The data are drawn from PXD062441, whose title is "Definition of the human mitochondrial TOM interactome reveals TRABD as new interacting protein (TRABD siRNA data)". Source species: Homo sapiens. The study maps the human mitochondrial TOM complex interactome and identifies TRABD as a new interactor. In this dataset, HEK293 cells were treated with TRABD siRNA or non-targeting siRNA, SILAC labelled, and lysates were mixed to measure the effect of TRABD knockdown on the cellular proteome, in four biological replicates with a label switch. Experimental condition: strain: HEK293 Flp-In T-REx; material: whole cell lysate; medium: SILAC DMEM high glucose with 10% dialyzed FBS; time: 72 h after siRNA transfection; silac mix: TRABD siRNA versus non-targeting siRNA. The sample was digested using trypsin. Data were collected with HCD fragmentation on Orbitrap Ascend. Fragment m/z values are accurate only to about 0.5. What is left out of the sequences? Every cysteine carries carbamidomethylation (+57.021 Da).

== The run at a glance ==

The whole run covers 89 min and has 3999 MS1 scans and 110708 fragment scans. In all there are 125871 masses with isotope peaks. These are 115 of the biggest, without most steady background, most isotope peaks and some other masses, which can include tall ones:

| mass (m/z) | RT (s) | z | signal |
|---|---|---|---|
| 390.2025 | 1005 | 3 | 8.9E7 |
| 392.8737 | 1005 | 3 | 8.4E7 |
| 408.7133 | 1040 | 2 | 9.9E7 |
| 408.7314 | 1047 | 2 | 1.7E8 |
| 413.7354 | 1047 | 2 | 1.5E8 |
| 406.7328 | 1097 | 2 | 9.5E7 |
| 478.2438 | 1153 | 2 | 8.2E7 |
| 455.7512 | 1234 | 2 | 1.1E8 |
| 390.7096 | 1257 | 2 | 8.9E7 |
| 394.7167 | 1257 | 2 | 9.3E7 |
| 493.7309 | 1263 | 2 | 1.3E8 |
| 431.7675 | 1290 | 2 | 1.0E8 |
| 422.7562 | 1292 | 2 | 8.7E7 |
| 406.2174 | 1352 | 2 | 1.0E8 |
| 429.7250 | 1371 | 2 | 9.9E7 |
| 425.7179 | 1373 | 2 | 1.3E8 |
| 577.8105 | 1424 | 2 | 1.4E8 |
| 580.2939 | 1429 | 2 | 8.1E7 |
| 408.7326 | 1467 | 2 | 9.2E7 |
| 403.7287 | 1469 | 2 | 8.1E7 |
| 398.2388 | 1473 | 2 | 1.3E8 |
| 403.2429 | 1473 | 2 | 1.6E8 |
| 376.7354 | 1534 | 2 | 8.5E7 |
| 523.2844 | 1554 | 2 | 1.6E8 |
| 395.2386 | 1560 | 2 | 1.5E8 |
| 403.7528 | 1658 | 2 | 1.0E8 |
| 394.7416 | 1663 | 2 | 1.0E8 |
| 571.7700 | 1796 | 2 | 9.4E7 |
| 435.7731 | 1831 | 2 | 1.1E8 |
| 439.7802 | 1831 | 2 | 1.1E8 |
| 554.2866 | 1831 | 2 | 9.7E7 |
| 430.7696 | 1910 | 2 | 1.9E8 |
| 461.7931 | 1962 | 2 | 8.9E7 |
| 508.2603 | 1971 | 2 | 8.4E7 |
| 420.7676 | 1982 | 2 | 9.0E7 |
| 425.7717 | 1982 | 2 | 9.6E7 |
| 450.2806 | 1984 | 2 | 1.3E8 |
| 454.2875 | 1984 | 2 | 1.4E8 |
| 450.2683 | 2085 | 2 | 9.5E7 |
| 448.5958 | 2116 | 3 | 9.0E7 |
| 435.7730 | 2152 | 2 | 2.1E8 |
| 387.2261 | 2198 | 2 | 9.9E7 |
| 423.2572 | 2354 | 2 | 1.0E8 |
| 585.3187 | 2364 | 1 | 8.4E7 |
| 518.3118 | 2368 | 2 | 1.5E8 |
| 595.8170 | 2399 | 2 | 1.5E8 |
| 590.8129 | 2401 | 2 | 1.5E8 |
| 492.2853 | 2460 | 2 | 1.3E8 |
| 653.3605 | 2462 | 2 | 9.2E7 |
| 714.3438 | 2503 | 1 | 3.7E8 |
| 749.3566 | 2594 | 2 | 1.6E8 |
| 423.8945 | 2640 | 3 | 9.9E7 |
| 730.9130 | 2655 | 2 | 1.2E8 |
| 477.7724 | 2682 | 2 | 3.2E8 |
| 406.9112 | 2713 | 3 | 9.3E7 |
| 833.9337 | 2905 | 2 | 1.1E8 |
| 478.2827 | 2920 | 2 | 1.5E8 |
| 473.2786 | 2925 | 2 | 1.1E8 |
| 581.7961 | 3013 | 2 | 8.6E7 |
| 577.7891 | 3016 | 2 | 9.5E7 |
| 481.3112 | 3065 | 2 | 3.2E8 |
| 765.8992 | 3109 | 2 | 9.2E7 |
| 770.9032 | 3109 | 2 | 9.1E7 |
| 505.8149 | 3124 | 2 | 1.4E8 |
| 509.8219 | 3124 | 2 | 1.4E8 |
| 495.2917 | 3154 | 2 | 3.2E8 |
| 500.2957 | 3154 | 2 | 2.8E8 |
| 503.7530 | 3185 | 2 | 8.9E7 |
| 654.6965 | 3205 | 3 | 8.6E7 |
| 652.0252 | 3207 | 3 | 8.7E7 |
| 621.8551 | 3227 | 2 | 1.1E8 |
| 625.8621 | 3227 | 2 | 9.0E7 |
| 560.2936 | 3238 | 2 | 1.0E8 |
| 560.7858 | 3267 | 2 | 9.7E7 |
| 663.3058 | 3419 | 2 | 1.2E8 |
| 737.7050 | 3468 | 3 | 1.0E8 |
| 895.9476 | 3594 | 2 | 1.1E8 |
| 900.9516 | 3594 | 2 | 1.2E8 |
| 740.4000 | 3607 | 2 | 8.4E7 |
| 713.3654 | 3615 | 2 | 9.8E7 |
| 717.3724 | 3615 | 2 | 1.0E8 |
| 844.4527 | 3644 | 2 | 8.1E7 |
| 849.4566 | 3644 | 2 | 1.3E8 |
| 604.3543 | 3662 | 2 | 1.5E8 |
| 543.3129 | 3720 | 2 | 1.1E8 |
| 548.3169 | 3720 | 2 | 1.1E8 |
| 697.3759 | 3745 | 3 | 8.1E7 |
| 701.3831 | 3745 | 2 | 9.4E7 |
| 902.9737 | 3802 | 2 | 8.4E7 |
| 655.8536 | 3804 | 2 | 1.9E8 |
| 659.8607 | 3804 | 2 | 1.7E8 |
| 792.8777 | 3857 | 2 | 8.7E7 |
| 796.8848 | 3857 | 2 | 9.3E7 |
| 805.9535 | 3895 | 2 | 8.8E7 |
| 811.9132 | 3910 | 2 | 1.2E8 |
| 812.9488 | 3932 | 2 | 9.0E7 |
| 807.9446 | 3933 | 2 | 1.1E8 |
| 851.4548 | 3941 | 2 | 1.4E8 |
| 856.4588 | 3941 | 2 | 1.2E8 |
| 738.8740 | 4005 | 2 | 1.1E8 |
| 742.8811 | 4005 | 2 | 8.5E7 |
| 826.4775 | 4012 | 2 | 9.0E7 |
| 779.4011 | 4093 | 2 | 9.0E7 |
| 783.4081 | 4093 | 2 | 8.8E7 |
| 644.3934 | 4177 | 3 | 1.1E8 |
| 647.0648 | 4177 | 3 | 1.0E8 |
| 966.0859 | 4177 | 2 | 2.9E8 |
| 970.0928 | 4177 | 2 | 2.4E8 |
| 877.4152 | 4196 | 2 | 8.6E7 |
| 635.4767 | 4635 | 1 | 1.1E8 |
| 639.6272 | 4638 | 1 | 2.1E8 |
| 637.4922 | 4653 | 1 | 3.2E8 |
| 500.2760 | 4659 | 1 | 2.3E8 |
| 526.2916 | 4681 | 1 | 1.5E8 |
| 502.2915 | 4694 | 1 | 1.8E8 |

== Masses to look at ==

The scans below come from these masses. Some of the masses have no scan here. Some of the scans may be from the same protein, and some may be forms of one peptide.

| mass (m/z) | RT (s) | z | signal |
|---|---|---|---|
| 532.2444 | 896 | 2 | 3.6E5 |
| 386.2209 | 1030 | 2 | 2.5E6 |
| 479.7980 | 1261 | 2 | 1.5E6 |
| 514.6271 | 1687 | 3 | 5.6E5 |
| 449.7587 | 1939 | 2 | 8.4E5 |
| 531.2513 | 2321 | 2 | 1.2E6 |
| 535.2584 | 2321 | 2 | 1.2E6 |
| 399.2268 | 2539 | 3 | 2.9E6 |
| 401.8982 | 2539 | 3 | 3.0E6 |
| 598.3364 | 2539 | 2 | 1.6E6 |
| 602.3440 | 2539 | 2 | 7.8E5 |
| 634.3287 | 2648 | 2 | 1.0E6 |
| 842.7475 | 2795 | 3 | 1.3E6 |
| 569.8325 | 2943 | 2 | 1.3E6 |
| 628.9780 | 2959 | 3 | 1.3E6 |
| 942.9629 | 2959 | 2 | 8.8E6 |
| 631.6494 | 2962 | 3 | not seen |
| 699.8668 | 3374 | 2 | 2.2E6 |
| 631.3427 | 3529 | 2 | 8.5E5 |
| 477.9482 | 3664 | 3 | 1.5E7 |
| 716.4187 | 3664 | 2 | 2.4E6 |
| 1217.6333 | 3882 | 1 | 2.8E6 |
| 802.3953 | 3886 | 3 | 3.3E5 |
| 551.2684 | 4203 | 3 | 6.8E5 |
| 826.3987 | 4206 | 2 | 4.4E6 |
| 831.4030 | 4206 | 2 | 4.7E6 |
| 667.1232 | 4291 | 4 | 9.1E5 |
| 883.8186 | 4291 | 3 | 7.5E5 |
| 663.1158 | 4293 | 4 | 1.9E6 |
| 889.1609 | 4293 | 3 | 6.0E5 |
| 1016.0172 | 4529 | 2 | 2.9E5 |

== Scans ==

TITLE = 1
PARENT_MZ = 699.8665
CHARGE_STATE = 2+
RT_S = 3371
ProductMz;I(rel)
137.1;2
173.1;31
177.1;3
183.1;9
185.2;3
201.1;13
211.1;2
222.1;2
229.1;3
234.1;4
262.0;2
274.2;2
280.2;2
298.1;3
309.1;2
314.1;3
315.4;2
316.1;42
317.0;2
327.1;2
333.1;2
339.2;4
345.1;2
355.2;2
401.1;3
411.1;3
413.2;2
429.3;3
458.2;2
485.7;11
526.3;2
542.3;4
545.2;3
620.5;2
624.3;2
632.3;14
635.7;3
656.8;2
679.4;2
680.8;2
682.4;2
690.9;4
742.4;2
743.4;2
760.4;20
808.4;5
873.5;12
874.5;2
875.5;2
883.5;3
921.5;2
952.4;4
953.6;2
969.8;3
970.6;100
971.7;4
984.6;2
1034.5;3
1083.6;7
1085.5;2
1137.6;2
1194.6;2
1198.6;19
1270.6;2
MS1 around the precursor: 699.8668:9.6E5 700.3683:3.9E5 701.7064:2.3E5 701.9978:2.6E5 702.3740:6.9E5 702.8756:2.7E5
First choice: SIDLPIQSSLCR[Label:13C(6)15N(4)] [near certain, 99%]
From: Heat shock 70 kDa protein 4L (HSPA4L, O95757)
Identified fragments:
ion	m/z
a2	173.1
b2-H2O	183.1
y1	185.2
b2	201.1
b3-H2O	298.1
b3	316.1
y2	345.1
b4-H2O	411.1
b4	429.3
y3	458.2
y8^2+	485.7
b5	526.3
y9^2+	542.3
y4	545.2
y5	632.3
parent-H2O^2+	690.9
y6-H2O	742.4
y6-NH3	743.4
y6	760.4
y7	873.5
y7 M+1	874.5
y8-H2O	952.4
y8	970.6
y8 M+1	971.7
y9	1083.6
y10	1198.6

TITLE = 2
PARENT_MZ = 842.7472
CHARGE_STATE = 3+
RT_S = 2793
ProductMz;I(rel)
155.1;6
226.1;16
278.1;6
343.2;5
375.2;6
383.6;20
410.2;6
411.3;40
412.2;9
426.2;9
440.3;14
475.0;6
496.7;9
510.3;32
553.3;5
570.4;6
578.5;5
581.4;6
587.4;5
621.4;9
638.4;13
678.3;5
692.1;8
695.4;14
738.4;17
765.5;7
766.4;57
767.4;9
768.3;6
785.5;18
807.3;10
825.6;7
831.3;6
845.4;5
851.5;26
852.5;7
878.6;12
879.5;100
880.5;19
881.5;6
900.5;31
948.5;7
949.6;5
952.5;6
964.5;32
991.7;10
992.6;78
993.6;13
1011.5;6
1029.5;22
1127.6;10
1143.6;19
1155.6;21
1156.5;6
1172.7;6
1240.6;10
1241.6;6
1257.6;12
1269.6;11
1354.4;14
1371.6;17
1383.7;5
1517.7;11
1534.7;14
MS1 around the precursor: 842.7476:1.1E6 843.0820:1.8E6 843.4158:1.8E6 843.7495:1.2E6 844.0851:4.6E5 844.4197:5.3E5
First choice: TSR[Label:13C(6)15N(4)]PENAIIYNNNEDFQVGQAK[Label:13C(6)15N(2)] [near certain, 99%]
From: Transketolase (TKT, P29401)
Identified fragments:
ion	m/z
y1	155.1
y2	226.1
b7^2+	383.6
y4	411.3
y4 M+1	412.2
b8^2+	440.3
b9^2+	496.7
y5	510.3
a5	553.3
b10^2+	578.5
b5	581.4
y6-NH3	621.4
y6	638.4
b6-NH3	678.3
b6	695.4
a7	738.4
b7	766.4
b7 M+1	767.4
y7	785.5
a8	851.5
b8	879.5
b8 M+1	880.5
y8	900.5
a9 or y17-H2O^2+	964.5
b9	992.6
b9 M+1	993.6
y9-H2O	1011.5
y9	1029.5
a10	1127.6
y10	1143.6
b10	1155.6
b10 M+1	1156.5
y11-NH3	1240.6
y11-NH3 M+1	1241.6
y11	1257.6
b11	1269.6
y12	1371.6
b12	1383.7
y13-NH3	1517.7
y13	1534.7

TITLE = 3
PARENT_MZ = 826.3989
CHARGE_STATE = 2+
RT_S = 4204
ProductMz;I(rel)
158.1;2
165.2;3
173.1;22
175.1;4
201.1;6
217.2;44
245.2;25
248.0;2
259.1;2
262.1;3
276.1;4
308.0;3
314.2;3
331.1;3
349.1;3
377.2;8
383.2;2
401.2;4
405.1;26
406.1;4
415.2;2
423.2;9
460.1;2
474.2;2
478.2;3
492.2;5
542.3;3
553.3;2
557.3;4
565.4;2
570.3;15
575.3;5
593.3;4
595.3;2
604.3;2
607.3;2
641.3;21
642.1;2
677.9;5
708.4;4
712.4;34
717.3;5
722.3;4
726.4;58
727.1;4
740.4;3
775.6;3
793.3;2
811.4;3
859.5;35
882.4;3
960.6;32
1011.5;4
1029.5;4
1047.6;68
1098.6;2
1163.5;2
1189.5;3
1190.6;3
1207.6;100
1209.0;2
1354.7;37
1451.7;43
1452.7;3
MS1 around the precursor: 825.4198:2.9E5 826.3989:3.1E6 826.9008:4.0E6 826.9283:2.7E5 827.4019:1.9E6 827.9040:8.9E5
First choice: TVPFCSTFAAFFTR [near certain, 99%]
From: Transketolase (TKT, P29401)
Identified fragments:
ion	m/z
y1-NH3	158.1
a2	173.1
y1	175.1
b2	201.1
y2-NH3	259.1
y2	276.1
y3-H2O	405.1
y3	423.2
y4-NH3	553.3
y4	570.3
y10^2+	604.3
y5	641.3
y11^2+	677.9
y6	712.4
y12^2+	726.4
b7	793.3
y7	859.5
y8	960.6
b9	1011.5
y9-H2O	1029.5
y9	1047.6
y10-H2O	1189.5
y10	1207.6
y11	1354.7
y12	1451.7
y12 M+1	1452.7

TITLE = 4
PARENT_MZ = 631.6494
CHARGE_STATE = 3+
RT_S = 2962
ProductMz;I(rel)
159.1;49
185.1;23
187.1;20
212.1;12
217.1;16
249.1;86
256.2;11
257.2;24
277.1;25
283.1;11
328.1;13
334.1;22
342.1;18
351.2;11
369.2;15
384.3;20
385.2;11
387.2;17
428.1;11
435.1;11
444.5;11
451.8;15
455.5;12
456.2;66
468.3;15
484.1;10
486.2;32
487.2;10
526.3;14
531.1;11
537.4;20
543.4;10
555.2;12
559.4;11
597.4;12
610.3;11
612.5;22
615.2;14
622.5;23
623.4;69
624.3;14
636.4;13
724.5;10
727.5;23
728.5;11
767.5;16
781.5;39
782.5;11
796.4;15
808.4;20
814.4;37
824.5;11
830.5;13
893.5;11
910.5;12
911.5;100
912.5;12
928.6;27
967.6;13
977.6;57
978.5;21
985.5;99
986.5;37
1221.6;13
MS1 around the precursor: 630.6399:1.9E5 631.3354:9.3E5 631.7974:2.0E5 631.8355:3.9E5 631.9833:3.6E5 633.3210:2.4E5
First choice: SVPTSTVFYPSDGVATEK[Label:13C(6)15N(2)] [near certain, 99%]
From: Transketolase (TKT, P29401)
Identified fragments:
ion	m/z
a2	159.1
b2	187.1
a3	256.2
y4 or y9^2+	456.2
y6	612.5
y7	727.5
y7 M+1	728.5
y8	814.4
y9-H2O	893.5
y9	911.5
y9 M+1	912.5
y11	1221.6

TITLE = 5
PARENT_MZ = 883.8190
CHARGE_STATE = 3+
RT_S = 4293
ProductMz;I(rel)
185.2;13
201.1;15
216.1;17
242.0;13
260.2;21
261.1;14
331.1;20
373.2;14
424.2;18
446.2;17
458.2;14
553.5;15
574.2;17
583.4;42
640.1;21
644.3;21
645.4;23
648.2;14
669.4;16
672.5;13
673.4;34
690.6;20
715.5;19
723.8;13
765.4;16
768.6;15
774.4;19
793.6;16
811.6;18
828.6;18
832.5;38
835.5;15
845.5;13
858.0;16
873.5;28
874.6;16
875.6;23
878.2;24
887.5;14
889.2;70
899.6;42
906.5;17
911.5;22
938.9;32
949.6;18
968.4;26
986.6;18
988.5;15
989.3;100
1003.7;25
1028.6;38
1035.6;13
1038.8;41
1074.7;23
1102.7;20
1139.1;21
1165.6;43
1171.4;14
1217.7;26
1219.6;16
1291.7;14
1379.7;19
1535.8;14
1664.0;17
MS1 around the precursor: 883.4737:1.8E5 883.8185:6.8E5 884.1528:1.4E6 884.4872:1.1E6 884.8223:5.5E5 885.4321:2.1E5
First choice: SKDDQVTVIGAGVTLHEALAAAELLK [near certain, 99%]
From: Transketolase (TKT, P29401)
Identified fragments:
ion	m/z
b2	216.1
y2	260.2
b3	331.1
y3	373.2
b4	446.2
b5	574.2
y11^2+	583.4
y6	644.3
b6	673.4
y13^2+	690.6
y7	715.5
y15^2+	768.6
b7	774.4
b16^2+	811.6
y8	828.6
y17^2+	832.5
b8	873.5
b8 M+1	874.6
y18^2+	889.2
y9	899.6
b18^2+	911.5
y19^2+	938.9
b19^2+ or b9-H2O	968.4
b9	986.6
y20^2+	989.3
b20^2+	1003.7
y10	1028.6
y21^2+	1038.8
b22^2+	1074.7
y22^2+	1102.7
b23^2+	1139.1
y11	1165.6
b12	1171.4
y24^2+	1217.7
y13	1379.7
y15	1535.8
y17	1664.0

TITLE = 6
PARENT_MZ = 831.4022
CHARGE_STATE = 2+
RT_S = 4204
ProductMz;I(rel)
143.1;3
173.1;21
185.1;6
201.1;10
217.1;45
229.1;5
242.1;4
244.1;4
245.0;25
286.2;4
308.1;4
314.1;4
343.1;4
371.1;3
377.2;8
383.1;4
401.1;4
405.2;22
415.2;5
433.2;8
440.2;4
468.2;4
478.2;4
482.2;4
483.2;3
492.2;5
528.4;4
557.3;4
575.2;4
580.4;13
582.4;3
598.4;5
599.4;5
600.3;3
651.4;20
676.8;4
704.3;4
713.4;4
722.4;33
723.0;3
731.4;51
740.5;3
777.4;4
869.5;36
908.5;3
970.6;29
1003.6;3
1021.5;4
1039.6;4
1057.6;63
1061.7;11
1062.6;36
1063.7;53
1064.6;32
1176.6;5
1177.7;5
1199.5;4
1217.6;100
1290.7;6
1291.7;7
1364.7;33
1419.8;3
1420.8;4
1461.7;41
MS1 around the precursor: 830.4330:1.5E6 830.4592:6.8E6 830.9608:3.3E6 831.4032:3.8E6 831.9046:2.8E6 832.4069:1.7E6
Against scan 3, the neutral mass is about 10.01 Da heavier. Shared peaks include scan 3's b2. Shifted by that mass: scan 3's y1 to 185.1, y2 to 286.2, y3 to 433.2, y4 to 580.4, y5 to 651.4.
First choice: TVPFCSTFAAFFTR[Label:13C(6)15N(4)] [near certain, 99%]
From: Transketolase (TKT, P29401)
Identified fragments:
ion	m/z
a2	173.1
y1	185.1
b2	201.1
y2	286.2
y3	433.2
y4	580.4
y5	651.4
y6-H2O	704.3
y6	722.4
y12^2+	731.4
y7	869.5
y8	970.6
y9-H2O	1039.6
y9	1057.6
y10-H2O	1199.5
y10	1217.6
y11	1364.7
y12	1461.7

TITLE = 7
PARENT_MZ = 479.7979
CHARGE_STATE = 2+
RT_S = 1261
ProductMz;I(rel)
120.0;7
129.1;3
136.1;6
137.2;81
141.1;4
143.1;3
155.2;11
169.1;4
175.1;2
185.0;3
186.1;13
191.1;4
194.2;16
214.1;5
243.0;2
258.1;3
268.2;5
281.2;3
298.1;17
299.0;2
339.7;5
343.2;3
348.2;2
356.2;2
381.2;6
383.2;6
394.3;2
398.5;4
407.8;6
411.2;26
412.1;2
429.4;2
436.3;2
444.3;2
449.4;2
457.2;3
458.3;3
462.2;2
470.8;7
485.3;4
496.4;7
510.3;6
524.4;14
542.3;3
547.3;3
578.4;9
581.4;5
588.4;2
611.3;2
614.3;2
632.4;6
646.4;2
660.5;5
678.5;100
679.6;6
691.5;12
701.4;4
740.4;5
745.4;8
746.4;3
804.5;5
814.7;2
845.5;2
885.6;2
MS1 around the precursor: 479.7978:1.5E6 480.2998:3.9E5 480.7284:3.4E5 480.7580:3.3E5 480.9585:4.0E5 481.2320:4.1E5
First choice: SGK[Label:13C(6)15N(2)]PAELLK[Label:13C(6)15N(2)] [near certain, 99%]
From: Transketolase (TKT, P29401)
Identified fragments:
ion	m/z
y1-H2O	137.2
y1	155.2
y2	268.2
b3	281.2
y3	381.2
b5	449.4
y4	510.3
b6	578.4
y5	581.4
y6-H2O	660.5
y6	678.5
y6 M+1	679.6
b7	691.5
b8	804.5

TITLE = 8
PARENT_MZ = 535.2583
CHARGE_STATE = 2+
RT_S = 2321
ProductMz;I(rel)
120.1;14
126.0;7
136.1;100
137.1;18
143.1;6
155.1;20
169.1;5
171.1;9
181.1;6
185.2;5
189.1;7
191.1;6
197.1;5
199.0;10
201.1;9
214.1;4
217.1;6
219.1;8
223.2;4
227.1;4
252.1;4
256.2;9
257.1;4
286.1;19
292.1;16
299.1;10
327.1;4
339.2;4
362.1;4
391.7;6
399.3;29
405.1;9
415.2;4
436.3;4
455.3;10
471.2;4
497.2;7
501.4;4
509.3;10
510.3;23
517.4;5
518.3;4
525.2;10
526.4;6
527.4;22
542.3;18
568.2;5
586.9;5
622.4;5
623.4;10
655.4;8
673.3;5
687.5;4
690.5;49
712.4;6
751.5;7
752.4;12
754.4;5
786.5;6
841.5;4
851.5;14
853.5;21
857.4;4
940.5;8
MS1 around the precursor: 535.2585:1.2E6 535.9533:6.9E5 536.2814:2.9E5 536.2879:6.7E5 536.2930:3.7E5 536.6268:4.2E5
First choice: ESYYQLMK[Label:13C(6)15N(2)] [near certain, 99%]
From: Spermidine synthase (SRM, P19623)
Identified fragments:
ion	m/z
immonium Y	136.1
y1	155.1
a2	189.1
b2-H2O	199.0
b2	217.1
y2	286.1
b3-H2O	362.1
y3	399.3
y4-NH3	510.3
b4-H2O	525.2
y4	527.4
y5-NH3	673.3
y5	690.5
y6	853.5
y7	940.5

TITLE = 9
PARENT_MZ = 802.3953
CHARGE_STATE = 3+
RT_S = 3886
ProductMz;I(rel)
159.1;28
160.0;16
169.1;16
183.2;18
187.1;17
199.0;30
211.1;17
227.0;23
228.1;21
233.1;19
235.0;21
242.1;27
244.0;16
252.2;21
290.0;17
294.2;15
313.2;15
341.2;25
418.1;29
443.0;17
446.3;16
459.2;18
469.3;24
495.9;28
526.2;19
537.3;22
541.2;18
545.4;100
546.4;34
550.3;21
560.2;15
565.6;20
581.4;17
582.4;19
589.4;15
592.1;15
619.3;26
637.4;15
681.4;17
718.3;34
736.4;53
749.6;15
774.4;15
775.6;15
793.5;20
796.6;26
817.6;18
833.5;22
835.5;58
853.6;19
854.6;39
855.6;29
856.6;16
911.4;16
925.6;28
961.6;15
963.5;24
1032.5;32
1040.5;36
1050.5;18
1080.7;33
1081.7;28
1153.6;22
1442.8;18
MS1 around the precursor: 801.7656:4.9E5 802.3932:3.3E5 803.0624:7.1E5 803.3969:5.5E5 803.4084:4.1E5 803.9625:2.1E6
First choice: HPSVESVVQCEIDEDVIQVSK[Label:13C(6)15N(2)] [near certain, 99%]
From: Spermidine synthase (SRM, P19623)
Identified fragments:
ion	m/z
b4^2+	211.1
b2 or y4^2+	235.0
y2	242.1
a3	294.2
y3	341.2
b8^2+	418.1
y4	469.3
b5	550.3
y5	582.4
b6-H2O	619.3
y6	681.4
b7-H2O	718.3
b7	736.4
y14^2+ or b8	835.5
y8	925.6
b9	963.5
b18^2+	1032.5
y9	1040.5
y10	1153.6
y12	1442.8

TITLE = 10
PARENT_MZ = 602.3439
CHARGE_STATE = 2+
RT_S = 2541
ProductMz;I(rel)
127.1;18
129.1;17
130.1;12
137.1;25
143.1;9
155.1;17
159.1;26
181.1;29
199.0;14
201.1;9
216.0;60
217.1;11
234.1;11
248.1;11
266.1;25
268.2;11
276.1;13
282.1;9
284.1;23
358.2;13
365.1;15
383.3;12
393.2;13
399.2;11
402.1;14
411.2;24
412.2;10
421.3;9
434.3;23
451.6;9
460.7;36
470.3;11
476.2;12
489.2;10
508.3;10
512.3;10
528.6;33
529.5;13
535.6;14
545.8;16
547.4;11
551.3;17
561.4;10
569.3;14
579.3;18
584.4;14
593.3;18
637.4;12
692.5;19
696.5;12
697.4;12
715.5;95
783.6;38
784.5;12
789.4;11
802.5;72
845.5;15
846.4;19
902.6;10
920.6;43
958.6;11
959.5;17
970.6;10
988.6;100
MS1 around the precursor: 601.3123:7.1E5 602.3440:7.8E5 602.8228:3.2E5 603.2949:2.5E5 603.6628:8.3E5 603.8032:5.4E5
First choice: LGIHSALLDEK[Label:13C(6)15N(2)] [near certain, 99%]
From: Glutaredoxin-related protein 5, mitochondrial (GLRX5, Q86SX6)
Identified fragments:
ion	m/z
y1-H2O	137.1
a2	143.1
y1	155.1
y2-H2O or b3-H2O	266.1
y2 or b3	284.1
a4	393.2
y3	399.2
b4	421.3
y8^2+ or b9^2+	460.7
b5	508.3
y4	512.3
y10^2+	545.8
b6	579.3
parent-H2O^2+	593.3
b7	692.5
y6	696.5
y7	783.6
y7 M+1	784.5
y8 or b9	920.6

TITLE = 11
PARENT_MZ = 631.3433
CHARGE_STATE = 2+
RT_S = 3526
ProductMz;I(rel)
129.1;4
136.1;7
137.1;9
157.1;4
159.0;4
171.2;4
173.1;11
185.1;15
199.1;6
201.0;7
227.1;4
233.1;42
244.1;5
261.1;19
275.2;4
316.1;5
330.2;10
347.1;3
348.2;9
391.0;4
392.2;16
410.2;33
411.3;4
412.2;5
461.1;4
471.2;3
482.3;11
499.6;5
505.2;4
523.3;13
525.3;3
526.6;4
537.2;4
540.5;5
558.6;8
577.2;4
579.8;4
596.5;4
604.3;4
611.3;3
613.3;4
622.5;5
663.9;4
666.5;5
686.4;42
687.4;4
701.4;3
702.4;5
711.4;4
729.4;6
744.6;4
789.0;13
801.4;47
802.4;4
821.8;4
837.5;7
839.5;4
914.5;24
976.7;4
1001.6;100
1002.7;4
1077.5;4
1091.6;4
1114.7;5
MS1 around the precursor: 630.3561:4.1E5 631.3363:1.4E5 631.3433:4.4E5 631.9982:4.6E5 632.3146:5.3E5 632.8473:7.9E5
First choice: FLSLDYIPQR[Label:13C(6)15N(4)] [near certain, 99%]
From: Caspase-8 (CASP8, Q14790)
Identified fragments:
ion	m/z
immonium Y	136.1
y1	185.1
a2	233.1
b2	261.1
b3-H2O	330.2
b3	348.2
y3-H2O	392.2
y3	410.2
y3 M+1	411.3
b4	461.1
y4	523.3
y5	686.4
y5 M+1	687.4
y6	801.4
y6 M+1	802.4
y7	914.5
y8	1001.6
y8 M+1	1002.7
b9	1077.5
y9	1114.7

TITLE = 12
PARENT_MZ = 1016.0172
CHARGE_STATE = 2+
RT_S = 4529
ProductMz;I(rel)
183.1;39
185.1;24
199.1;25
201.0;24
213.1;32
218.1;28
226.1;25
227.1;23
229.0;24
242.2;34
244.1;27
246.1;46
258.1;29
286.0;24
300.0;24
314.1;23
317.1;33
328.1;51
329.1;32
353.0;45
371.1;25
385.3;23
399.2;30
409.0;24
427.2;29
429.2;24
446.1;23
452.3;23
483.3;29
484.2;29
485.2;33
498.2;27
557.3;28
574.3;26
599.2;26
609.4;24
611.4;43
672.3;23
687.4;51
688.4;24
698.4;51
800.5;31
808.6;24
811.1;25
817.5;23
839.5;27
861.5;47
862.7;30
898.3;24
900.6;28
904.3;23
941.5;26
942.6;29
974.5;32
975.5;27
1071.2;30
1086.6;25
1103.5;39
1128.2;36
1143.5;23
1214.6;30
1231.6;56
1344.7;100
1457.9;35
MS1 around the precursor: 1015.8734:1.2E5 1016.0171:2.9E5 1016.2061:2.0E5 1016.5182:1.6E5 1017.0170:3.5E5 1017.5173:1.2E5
First choice: NMAEQIIQEIYSQIQSK[Label:13C(6)15N(2)] [near certain, 99%]
From: Transketolase (TKT, P29401)
Identified fragments:
ion	m/z
a2	218.1
b2-NH3	229.0
y2	242.2
b2	246.1
b3-NH3	300.0
b3	317.1
b4-NH3	429.2
b4	446.1
y4	483.3
b5-NH3	557.3
b5	574.3
y5	611.4
b6	687.4
b6 M+1	688.4
y6	698.4
b7	800.5
y7	861.5
y7 M+1	862.7
y8	974.5
y9-NH3	1086.6
y9	1103.5
y10	1231.6
y11	1344.7
y12	1457.9

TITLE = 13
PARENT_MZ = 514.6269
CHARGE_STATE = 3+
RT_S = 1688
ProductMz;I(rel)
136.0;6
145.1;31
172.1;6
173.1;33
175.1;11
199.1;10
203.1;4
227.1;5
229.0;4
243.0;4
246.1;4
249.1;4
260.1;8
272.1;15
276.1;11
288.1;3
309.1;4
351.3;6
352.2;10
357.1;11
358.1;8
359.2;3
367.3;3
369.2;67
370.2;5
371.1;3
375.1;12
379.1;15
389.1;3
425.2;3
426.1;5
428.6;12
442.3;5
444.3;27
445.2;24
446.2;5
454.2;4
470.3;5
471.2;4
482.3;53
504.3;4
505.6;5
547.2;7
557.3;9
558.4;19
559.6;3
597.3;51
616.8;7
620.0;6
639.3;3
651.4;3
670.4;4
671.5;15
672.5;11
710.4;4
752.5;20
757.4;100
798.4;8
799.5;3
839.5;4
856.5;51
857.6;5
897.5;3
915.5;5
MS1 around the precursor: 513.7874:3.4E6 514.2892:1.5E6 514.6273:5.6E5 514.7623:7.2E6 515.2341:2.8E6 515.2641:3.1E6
First choice: ISMPDVNLNLK[Label:13C(6)15N(2)]GPK[Label:13C(6)15N(2)] [toss-up, 55%]; or anything else [toss-up, 45%]
From: Neuroblast differentiation-associated protein AHNAK (AHNAK, Q09666), if the peptide is right
Identified fragments:
ion	m/z
a2	173.1
y3	309.1
b7^2+	379.1
y10^2+	557.3
y5	558.4
y5 M+1	559.6
y12^2+	671.5
b7	757.4

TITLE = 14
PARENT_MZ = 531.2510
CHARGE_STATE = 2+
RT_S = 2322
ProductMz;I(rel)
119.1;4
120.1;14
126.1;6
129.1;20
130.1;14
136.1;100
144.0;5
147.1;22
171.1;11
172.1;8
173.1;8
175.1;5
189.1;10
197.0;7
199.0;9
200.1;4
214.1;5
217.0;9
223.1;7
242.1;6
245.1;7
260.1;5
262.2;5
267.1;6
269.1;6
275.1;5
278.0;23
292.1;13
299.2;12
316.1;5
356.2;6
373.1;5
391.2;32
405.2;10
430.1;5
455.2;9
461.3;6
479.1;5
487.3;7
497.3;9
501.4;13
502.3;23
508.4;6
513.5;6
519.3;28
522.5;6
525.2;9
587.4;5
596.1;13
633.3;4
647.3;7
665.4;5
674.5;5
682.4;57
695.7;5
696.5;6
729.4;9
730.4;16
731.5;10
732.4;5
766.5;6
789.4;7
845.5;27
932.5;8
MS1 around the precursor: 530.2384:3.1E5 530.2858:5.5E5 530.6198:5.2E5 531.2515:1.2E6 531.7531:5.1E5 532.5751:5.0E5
Relative to scan 8, the neutral mass is about 8.01 Da lighter. Recurring here: that scan's b2. Shifted by that mass: scan 8's y1 to 147.1, y2 to 278.0, y3 to 391.2, y4 to 519.3, y5 to 682.4.
First choice: ESYYQLMK [near certain, 99%]
From: Spermidine synthase (SRM, P19623)
Identified fragments:
ion	m/z
y1-H2O	129.1
immonium Y	136.1
y1	147.1
a2	189.1
b2-H2O	199.0
b2	217.0
y2	278.0
y3	391.2
y4-NH3	502.3
y4	519.3
b4-H2O	525.2
y5-NH3	665.4
y5	682.4
y6	845.5
y7	932.5

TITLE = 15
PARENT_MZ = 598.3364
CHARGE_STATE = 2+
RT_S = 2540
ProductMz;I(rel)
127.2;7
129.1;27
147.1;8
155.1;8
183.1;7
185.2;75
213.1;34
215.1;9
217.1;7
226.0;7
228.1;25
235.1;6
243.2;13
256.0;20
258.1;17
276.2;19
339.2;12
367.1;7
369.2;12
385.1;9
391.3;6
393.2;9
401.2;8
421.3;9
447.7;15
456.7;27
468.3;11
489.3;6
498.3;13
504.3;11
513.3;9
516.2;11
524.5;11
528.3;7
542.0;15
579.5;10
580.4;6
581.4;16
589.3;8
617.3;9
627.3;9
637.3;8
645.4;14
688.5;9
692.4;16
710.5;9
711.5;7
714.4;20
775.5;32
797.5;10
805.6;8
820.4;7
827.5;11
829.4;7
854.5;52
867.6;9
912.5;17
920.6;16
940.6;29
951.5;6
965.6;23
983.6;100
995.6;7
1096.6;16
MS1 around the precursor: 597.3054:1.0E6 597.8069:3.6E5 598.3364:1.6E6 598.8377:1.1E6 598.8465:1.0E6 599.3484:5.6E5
Against scan 10, this peptide measures about 8.01 Da lighter. The peaks in common include that scan's b4, b6 and b7. Moved by the same mass: scan 10's y1 to 147.1, y3 to 391.3, y4 to 504.3, y6 to 688.5, y7 to 775.5.
First choice: LGIHSALLDEK [near certain, 99%]
From: Glutaredoxin-related protein 5, mitochondrial (GLRX5, Q86SX6)
Identified fragments:
ion	m/z
y1-H2O	129.1
y1	147.1
y2	276.2
y3	391.3
b4	421.3
y8^2+	456.7
y4	504.3
y9^2+	513.3
y10^2+	542.0
b6	579.5
parent-H2O^2+	589.3
y5	617.3
y6	688.5
b7	692.4
y7	775.5
b8	805.6
y8	912.5
b9	920.6

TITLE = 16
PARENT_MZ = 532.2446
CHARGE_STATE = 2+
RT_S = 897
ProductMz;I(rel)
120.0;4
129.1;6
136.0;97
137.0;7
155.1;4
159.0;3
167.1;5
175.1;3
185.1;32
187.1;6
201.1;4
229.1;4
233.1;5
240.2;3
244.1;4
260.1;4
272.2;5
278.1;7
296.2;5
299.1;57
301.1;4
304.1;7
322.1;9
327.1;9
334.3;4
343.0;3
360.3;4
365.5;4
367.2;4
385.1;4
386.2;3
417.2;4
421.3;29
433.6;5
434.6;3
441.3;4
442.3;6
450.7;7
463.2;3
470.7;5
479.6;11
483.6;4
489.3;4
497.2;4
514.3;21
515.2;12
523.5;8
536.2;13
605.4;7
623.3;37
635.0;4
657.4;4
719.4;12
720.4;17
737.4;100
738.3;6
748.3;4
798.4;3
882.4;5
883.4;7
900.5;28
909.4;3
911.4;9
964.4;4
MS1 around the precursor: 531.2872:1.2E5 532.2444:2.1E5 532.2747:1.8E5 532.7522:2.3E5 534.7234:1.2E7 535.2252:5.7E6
First choice: YYNSDVHR[Label:13C(6)15N(4)] [near certain, 99%]
From: Spermidine synthase (SRM, P19623)
Identified fragments:
ion	m/z
y1-H2O	167.1
y1	185.1
a2	299.1
y2	322.1
b2	327.1
y3	421.3
b3	441.3
y7^2+	450.7
y4	536.2
y5	623.3
y6-H2O	719.4
y6-NH3	720.4
y6	737.4
y6 M+1	738.3
y7-H2O	882.4
y7-NH3	883.4
y7	900.5

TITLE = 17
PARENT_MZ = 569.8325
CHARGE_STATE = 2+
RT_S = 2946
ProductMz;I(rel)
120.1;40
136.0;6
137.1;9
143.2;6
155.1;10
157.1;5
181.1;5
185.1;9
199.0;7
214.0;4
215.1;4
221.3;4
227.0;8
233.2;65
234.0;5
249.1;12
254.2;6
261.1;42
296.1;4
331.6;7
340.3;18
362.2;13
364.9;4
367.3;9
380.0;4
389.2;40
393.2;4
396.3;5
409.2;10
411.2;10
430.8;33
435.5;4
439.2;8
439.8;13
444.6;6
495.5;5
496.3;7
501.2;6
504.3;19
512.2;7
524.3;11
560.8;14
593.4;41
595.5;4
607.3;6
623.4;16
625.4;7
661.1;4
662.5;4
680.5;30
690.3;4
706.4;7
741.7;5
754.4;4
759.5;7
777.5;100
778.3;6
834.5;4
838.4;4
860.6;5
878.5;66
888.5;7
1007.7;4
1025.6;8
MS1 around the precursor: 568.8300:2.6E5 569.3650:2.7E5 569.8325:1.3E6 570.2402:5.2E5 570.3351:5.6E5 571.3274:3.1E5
First choice: LFTPSPEIVK[Label:13C(6)15N(2)] [near certain, 99%]
From: Polyribonucleotide nucleotidyltransferase 1, mitochondrial (PNPT1, Q8TCS8)
Identified fragments:
ion	m/z
immonium F	120.1
y1-H2O	137.1
y1	155.1
a2	233.2
y2	254.2
b2	261.1
b3	362.2
y3	367.3
y7^2+	389.2
y8-H2O^2+	430.8
y8^2+	439.8
y4	496.3
y9-H2O^2+	504.3
parent-H2O^2+	560.8
y5	593.4
b6-H2O	625.4
y6	680.5
b7-H2O	754.4
y7-H2O	759.5
y7	777.5
y7 M+1	778.3
y8-H2O	860.6
y8	878.5
y9	1025.6

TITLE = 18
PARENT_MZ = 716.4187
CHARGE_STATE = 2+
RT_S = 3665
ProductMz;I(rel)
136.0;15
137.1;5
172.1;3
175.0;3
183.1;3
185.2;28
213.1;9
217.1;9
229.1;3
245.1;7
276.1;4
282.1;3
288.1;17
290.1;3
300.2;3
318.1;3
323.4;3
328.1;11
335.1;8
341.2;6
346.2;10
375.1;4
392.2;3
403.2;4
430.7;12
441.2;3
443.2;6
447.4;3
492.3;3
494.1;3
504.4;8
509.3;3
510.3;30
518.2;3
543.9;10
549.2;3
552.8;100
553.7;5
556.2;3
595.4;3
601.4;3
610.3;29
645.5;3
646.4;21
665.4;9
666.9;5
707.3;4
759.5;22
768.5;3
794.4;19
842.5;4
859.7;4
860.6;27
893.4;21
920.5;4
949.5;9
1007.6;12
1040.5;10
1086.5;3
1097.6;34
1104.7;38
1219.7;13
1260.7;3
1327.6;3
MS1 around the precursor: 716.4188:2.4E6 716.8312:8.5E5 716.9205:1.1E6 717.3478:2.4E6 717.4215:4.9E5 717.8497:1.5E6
First choice: VLDPFTIK[Label:13C(6)15N(2)]PLDR[Label:13C(6)15N(4)] [near certain, 99%]
From: Transketolase (TKT, P29401)
Identified fragments:
ion	m/z
y1 or a2	185.2
b2	213.1
y2-H2O	282.1
b3	328.1
y7^2+	430.7
y4-H2O	492.3
y8^2+	504.4
y4	510.3
y9-H2O^2+	543.9
y9^2+	552.8
y10^2+	610.3
a6	645.5
y5	646.4
y11^2+	666.9
y6	759.5
b7-H2O	768.5
y7-H2O	842.5
y7	860.6
y8	1007.6
y9	1104.7
y10	1219.7

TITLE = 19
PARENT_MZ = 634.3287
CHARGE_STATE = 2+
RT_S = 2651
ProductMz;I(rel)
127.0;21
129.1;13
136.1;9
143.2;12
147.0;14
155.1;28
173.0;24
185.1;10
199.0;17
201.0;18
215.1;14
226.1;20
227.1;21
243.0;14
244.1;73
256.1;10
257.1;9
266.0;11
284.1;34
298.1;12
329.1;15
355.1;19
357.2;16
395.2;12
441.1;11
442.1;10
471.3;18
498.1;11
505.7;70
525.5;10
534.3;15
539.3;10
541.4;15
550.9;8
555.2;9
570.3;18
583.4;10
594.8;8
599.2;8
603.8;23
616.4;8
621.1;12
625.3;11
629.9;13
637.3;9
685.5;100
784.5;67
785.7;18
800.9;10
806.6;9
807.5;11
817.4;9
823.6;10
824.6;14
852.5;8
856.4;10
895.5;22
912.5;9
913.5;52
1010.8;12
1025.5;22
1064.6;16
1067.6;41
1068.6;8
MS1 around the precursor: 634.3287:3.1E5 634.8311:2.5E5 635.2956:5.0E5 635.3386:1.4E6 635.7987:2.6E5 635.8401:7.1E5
First choice: AEGPEVDVNLPK [near certain, 99%]
From: Neuroblast differentiation-associated protein AHNAK (AHNAK, Q09666)
Identified fragments:
ion	m/z
y1-H2O	129.1
y1	147.0
a2	173.0
b2	201.0
y2-H2O	226.1
y2	244.1
b4	355.1
y3	357.2
y4	471.3
y9^2+	505.7
y10^2+	534.3
y5	570.3
b6	583.4
parent-H2O^2+	625.3
y6	685.5
y7	784.5
y7 M+1	785.7
y8-H2O	895.5
y8	913.5
y10	1067.6
y10 M+1	1068.6

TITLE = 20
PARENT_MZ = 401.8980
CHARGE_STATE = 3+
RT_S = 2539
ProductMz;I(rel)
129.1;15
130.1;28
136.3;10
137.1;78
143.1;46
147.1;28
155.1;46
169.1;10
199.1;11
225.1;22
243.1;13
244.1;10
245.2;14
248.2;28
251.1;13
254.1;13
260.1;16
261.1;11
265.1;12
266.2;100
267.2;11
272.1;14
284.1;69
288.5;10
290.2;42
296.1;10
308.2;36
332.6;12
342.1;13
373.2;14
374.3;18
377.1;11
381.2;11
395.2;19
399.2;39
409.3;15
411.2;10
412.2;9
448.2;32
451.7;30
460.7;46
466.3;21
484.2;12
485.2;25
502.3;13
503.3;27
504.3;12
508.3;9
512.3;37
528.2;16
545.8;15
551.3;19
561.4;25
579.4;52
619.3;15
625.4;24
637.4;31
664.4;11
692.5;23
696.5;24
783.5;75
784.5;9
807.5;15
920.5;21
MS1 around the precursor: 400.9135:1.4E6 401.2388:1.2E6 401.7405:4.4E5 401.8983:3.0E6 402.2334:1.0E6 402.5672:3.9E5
Same neutral mass as scan 10, in a different charge state and at about the same time. Recurring here: that scan's b6, b7, y1, y3, y4, y6, y7 and y10^2+.
First choice: LGIHSALLDEK[Label:13C(6)15N(2)] [near certain, 99%]
From: Glutaredoxin-related protein 5, mitochondrial (GLRX5, Q86SX6)
Identified fragments:
ion	m/z
y1-H2O	137.1
a2	143.1
y1	155.1
y2-H2O or b3-H2O	266.2
y2 or b3	284.1
b6^2+	290.2
y3	399.2
y8^2+ or b9^2+	460.7
b5	508.3
y4	512.3
y10^2+	545.8
b6-H2O	561.4
b6	579.4
y5	625.4
b7	692.5
y6	696.5
y7	783.5
y7 M+1	784.5
y8 or b9	920.5

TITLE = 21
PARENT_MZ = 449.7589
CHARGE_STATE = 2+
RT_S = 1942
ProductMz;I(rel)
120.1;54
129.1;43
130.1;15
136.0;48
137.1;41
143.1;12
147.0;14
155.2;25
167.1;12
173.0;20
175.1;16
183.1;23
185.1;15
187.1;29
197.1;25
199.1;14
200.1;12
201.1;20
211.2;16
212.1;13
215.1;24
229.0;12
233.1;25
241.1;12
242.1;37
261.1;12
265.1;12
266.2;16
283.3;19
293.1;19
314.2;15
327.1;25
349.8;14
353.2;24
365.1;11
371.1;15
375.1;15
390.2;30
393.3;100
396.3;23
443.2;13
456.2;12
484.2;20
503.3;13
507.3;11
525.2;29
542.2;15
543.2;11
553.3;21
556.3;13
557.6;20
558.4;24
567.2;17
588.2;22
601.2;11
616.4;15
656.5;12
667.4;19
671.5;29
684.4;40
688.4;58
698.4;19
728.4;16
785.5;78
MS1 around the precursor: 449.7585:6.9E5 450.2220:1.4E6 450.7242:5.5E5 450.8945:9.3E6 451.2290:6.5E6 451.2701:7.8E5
First choice: LPYELQK[Label:13C(6)15N(2)] [near certain, 99%]
From: Heat shock 70 kDa protein 4L (HSPA4L, O95757)
Identified fragments:
ion	m/z
immonium Y	136.0
y1	155.2
a2	183.1
b2	211.2
y2-NH3	266.2
y2	283.3
y6^2+	393.3
y3	396.3
b4	503.3
y4-H2O	507.3
y4	525.2
b5	616.4
y5	688.4
y6	785.5

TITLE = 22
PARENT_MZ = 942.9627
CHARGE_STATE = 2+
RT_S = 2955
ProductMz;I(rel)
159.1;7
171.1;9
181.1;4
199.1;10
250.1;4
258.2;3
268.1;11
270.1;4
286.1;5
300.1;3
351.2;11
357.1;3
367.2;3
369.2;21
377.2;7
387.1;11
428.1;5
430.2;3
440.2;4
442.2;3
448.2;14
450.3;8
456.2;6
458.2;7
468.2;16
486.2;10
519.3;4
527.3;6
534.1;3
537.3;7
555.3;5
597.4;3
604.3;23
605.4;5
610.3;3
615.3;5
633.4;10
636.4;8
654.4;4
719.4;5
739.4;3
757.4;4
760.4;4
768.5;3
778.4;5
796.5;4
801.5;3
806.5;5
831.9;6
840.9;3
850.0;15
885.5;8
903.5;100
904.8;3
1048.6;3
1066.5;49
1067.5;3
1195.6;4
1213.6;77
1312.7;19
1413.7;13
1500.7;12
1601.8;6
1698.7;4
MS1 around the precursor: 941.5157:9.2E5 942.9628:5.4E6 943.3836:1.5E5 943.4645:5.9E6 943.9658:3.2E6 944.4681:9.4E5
Compared with scan 4, this peptide measures about 8.02 Da lighter. Moved by the same mass: scan 4's y6 to 604.3, y7 to 719.4, y8 to 806.5, y9 to 903.5, y11 to 1213.6.
First choice: SVPTSTVFYPSDGVATEK [near certain, 99%]
From: Transketolase (TKT, P29401)
Identified fragments:
ion	m/z
a2	159.1
y2-H2O	258.2
a4	357.1
b4-H2O	367.2
y3	377.2
y4-H2O	430.2
y4	448.2
b6-H2O	555.3
y6	604.3
y6 M+1	605.4
b7-H2O	654.4
y7	719.4
y8	806.5
y16-H2O^2+	840.9
y16^2+	850.0
y9-H2O	885.5
y9	903.5
y10-H2O	1048.6
y10	1066.5
y10 M+1	1067.5
y11-H2O	1195.6
y11	1213.6
y12	1312.7
y13	1413.7
y14	1500.7
y15	1601.8
y16	1698.7

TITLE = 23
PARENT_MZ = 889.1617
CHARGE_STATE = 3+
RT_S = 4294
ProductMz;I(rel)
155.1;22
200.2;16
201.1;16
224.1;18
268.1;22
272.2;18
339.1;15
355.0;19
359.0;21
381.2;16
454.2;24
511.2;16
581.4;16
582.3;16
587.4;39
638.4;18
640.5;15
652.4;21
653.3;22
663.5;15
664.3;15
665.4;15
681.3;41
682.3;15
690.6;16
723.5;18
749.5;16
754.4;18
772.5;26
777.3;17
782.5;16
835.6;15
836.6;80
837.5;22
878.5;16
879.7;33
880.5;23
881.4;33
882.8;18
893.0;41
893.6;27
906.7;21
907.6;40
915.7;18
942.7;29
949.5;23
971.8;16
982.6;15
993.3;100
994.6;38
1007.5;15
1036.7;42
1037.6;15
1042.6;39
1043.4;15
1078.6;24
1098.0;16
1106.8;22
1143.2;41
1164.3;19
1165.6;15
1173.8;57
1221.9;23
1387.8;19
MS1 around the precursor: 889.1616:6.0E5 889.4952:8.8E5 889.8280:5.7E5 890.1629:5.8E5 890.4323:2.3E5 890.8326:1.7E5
First choice: SK[Label:13C(6)15N(2)]DDQVTVIGAGVTLHEALAAAELLK[Label:13C(6)15N(2)] [near certain, 99%]
From: Transketolase (TKT, P29401)
Identified fragments:
ion	m/z
y1	155.1
b2	224.1
y2	268.1
b3	339.1
y3	381.2
b4	454.2
y5	581.4
y11^2+ or b17^3+	587.4
y6	652.4
a6	653.3
b6-NH3	664.3
b6	681.3
b6 M+1	682.3
b14^2+	690.6
y7	723.5
y15^2+	772.5
b7	782.5
y8 or y17^2+	836.6
b17^2+	879.7
b8	881.4
y18^2+	893.0
b18-H2O^2+	906.7
y9	907.6
b18^2+	915.7
y19^2+	942.7
y20^2+	993.3
b9	994.6
b20^2+	1007.5
y10	1036.7
y10 M+1	1037.6
y21^2+	1042.6
b22^2+	1078.6
y22^2+	1106.8
b23^2+	1143.2
y23^2+	1164.3
y11	1173.8
y24^2+	1221.9
y13	1387.8

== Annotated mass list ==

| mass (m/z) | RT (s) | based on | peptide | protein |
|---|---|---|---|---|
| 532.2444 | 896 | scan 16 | YYNSDVHR[Label:13C(6)15N(4)] | SRM |
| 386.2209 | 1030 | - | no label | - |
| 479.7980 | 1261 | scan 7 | SGK[Label:13C(6)15N(2)]PAELLK[Label:13C(6)15N(2)] | TKT |
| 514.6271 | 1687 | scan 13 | ISMPDVNLNLK[Label:13C(6)15N(2)]GPK[Label:13C(6)15N(2)] (uncertain) | AHNAK, if the peptide is right |
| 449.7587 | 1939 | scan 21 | LPYELQK[Label:13C(6)15N(2)] | HSPA4L |
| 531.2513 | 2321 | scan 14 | ESYYQLMK | SRM |
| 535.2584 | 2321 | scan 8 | ESYYQLMK[Label:13C(6)15N(2)] | SRM |
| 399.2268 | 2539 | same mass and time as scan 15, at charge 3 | LGIHSALLDEK | GLRX5 |
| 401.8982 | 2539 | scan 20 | LGIHSALLDEK[Label:13C(6)15N(2)] | GLRX5 |
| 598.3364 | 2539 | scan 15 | LGIHSALLDEK | GLRX5 |
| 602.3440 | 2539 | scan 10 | LGIHSALLDEK[Label:13C(6)15N(2)] | GLRX5 |
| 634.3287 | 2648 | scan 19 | AEGPEVDVNLPK | AHNAK |
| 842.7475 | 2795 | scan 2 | TSR[Label:13C(6)15N(4)]PENAIIYNNNEDFQVGQAK[Label:13C(6)15N(2)] | TKT |
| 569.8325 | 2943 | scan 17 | LFTPSPEIVK[Label:13C(6)15N(2)] | PNPT1 |
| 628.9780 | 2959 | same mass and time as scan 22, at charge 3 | SVPTSTVFYPSDGVATEK | TKT |
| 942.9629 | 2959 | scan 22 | SVPTSTVFYPSDGVATEK | TKT |
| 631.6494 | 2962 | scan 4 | SVPTSTVFYPSDGVATEK[Label:13C(6)15N(2)] | TKT |
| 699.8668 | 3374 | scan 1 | SIDLPIQSSLCR[Label:13C(6)15N(4)] | HSPA4L |
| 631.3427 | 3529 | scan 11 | FLSLDYIPQR[Label:13C(6)15N(4)] | CASP8 |
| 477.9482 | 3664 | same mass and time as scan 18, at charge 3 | VLDPFTIK[Label:13C(6)15N(2)]PLDR[Label:13C(6)15N(4)] | TKT |
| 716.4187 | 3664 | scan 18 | VLDPFTIK[Label:13C(6)15N(2)]PLDR[Label:13C(6)15N(4)] | TKT |
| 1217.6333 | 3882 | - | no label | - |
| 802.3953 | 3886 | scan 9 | HPSVESVVQCEIDEDVIQVSK[Label:13C(6)15N(2)] | SRM |
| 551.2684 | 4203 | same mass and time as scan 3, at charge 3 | TVPFCSTFAAFFTR | TKT |
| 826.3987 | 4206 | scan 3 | TVPFCSTFAAFFTR | TKT |
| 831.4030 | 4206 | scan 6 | TVPFCSTFAAFFTR[Label:13C(6)15N(4)] | TKT |
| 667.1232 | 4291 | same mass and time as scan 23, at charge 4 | SK[Label:13C(6)15N(2)]DDQVTVIGAGVTLHEALAAAELLK[Label:13C(6)15N(2)] | TKT |
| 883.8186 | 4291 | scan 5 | SKDDQVTVIGAGVTLHEALAAAELLK | TKT |
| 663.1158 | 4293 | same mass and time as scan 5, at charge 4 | SKDDQVTVIGAGVTLHEALAAAELLK | TKT |
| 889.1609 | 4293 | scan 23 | SK[Label:13C(6)15N(2)]DDQVTVIGAGVTLHEALAAAELLK[Label:13C(6)15N(2)] | TKT |
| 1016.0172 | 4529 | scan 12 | NMAEQIIQEIYSQIQSK[Label:13C(6)15N(2)] | TKT |

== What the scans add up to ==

- Scans 1 and 21: 2 peptides of Heat shock 70 kDa protein 4L (HSPA4L, O95757). These scans cover residues 87-93 and 579-590 of its 839 residues.
- Scans 2, 3, 4, 5, 6, 7, 12, 18, 22 and 23: 7 peptides of Transketolase (TKT, P29401). These scans cover residues 265-281, 382-395, 439-456, 472-493, 498-523, 531-542 and 595-603 of its 623 residues.
- Scans 8, 9, 14 and 16: 3 peptides of Spermidine synthase (SRM, P19623). These scans cover residues 114-134, 187-194 and 278-285 of its 302 residues.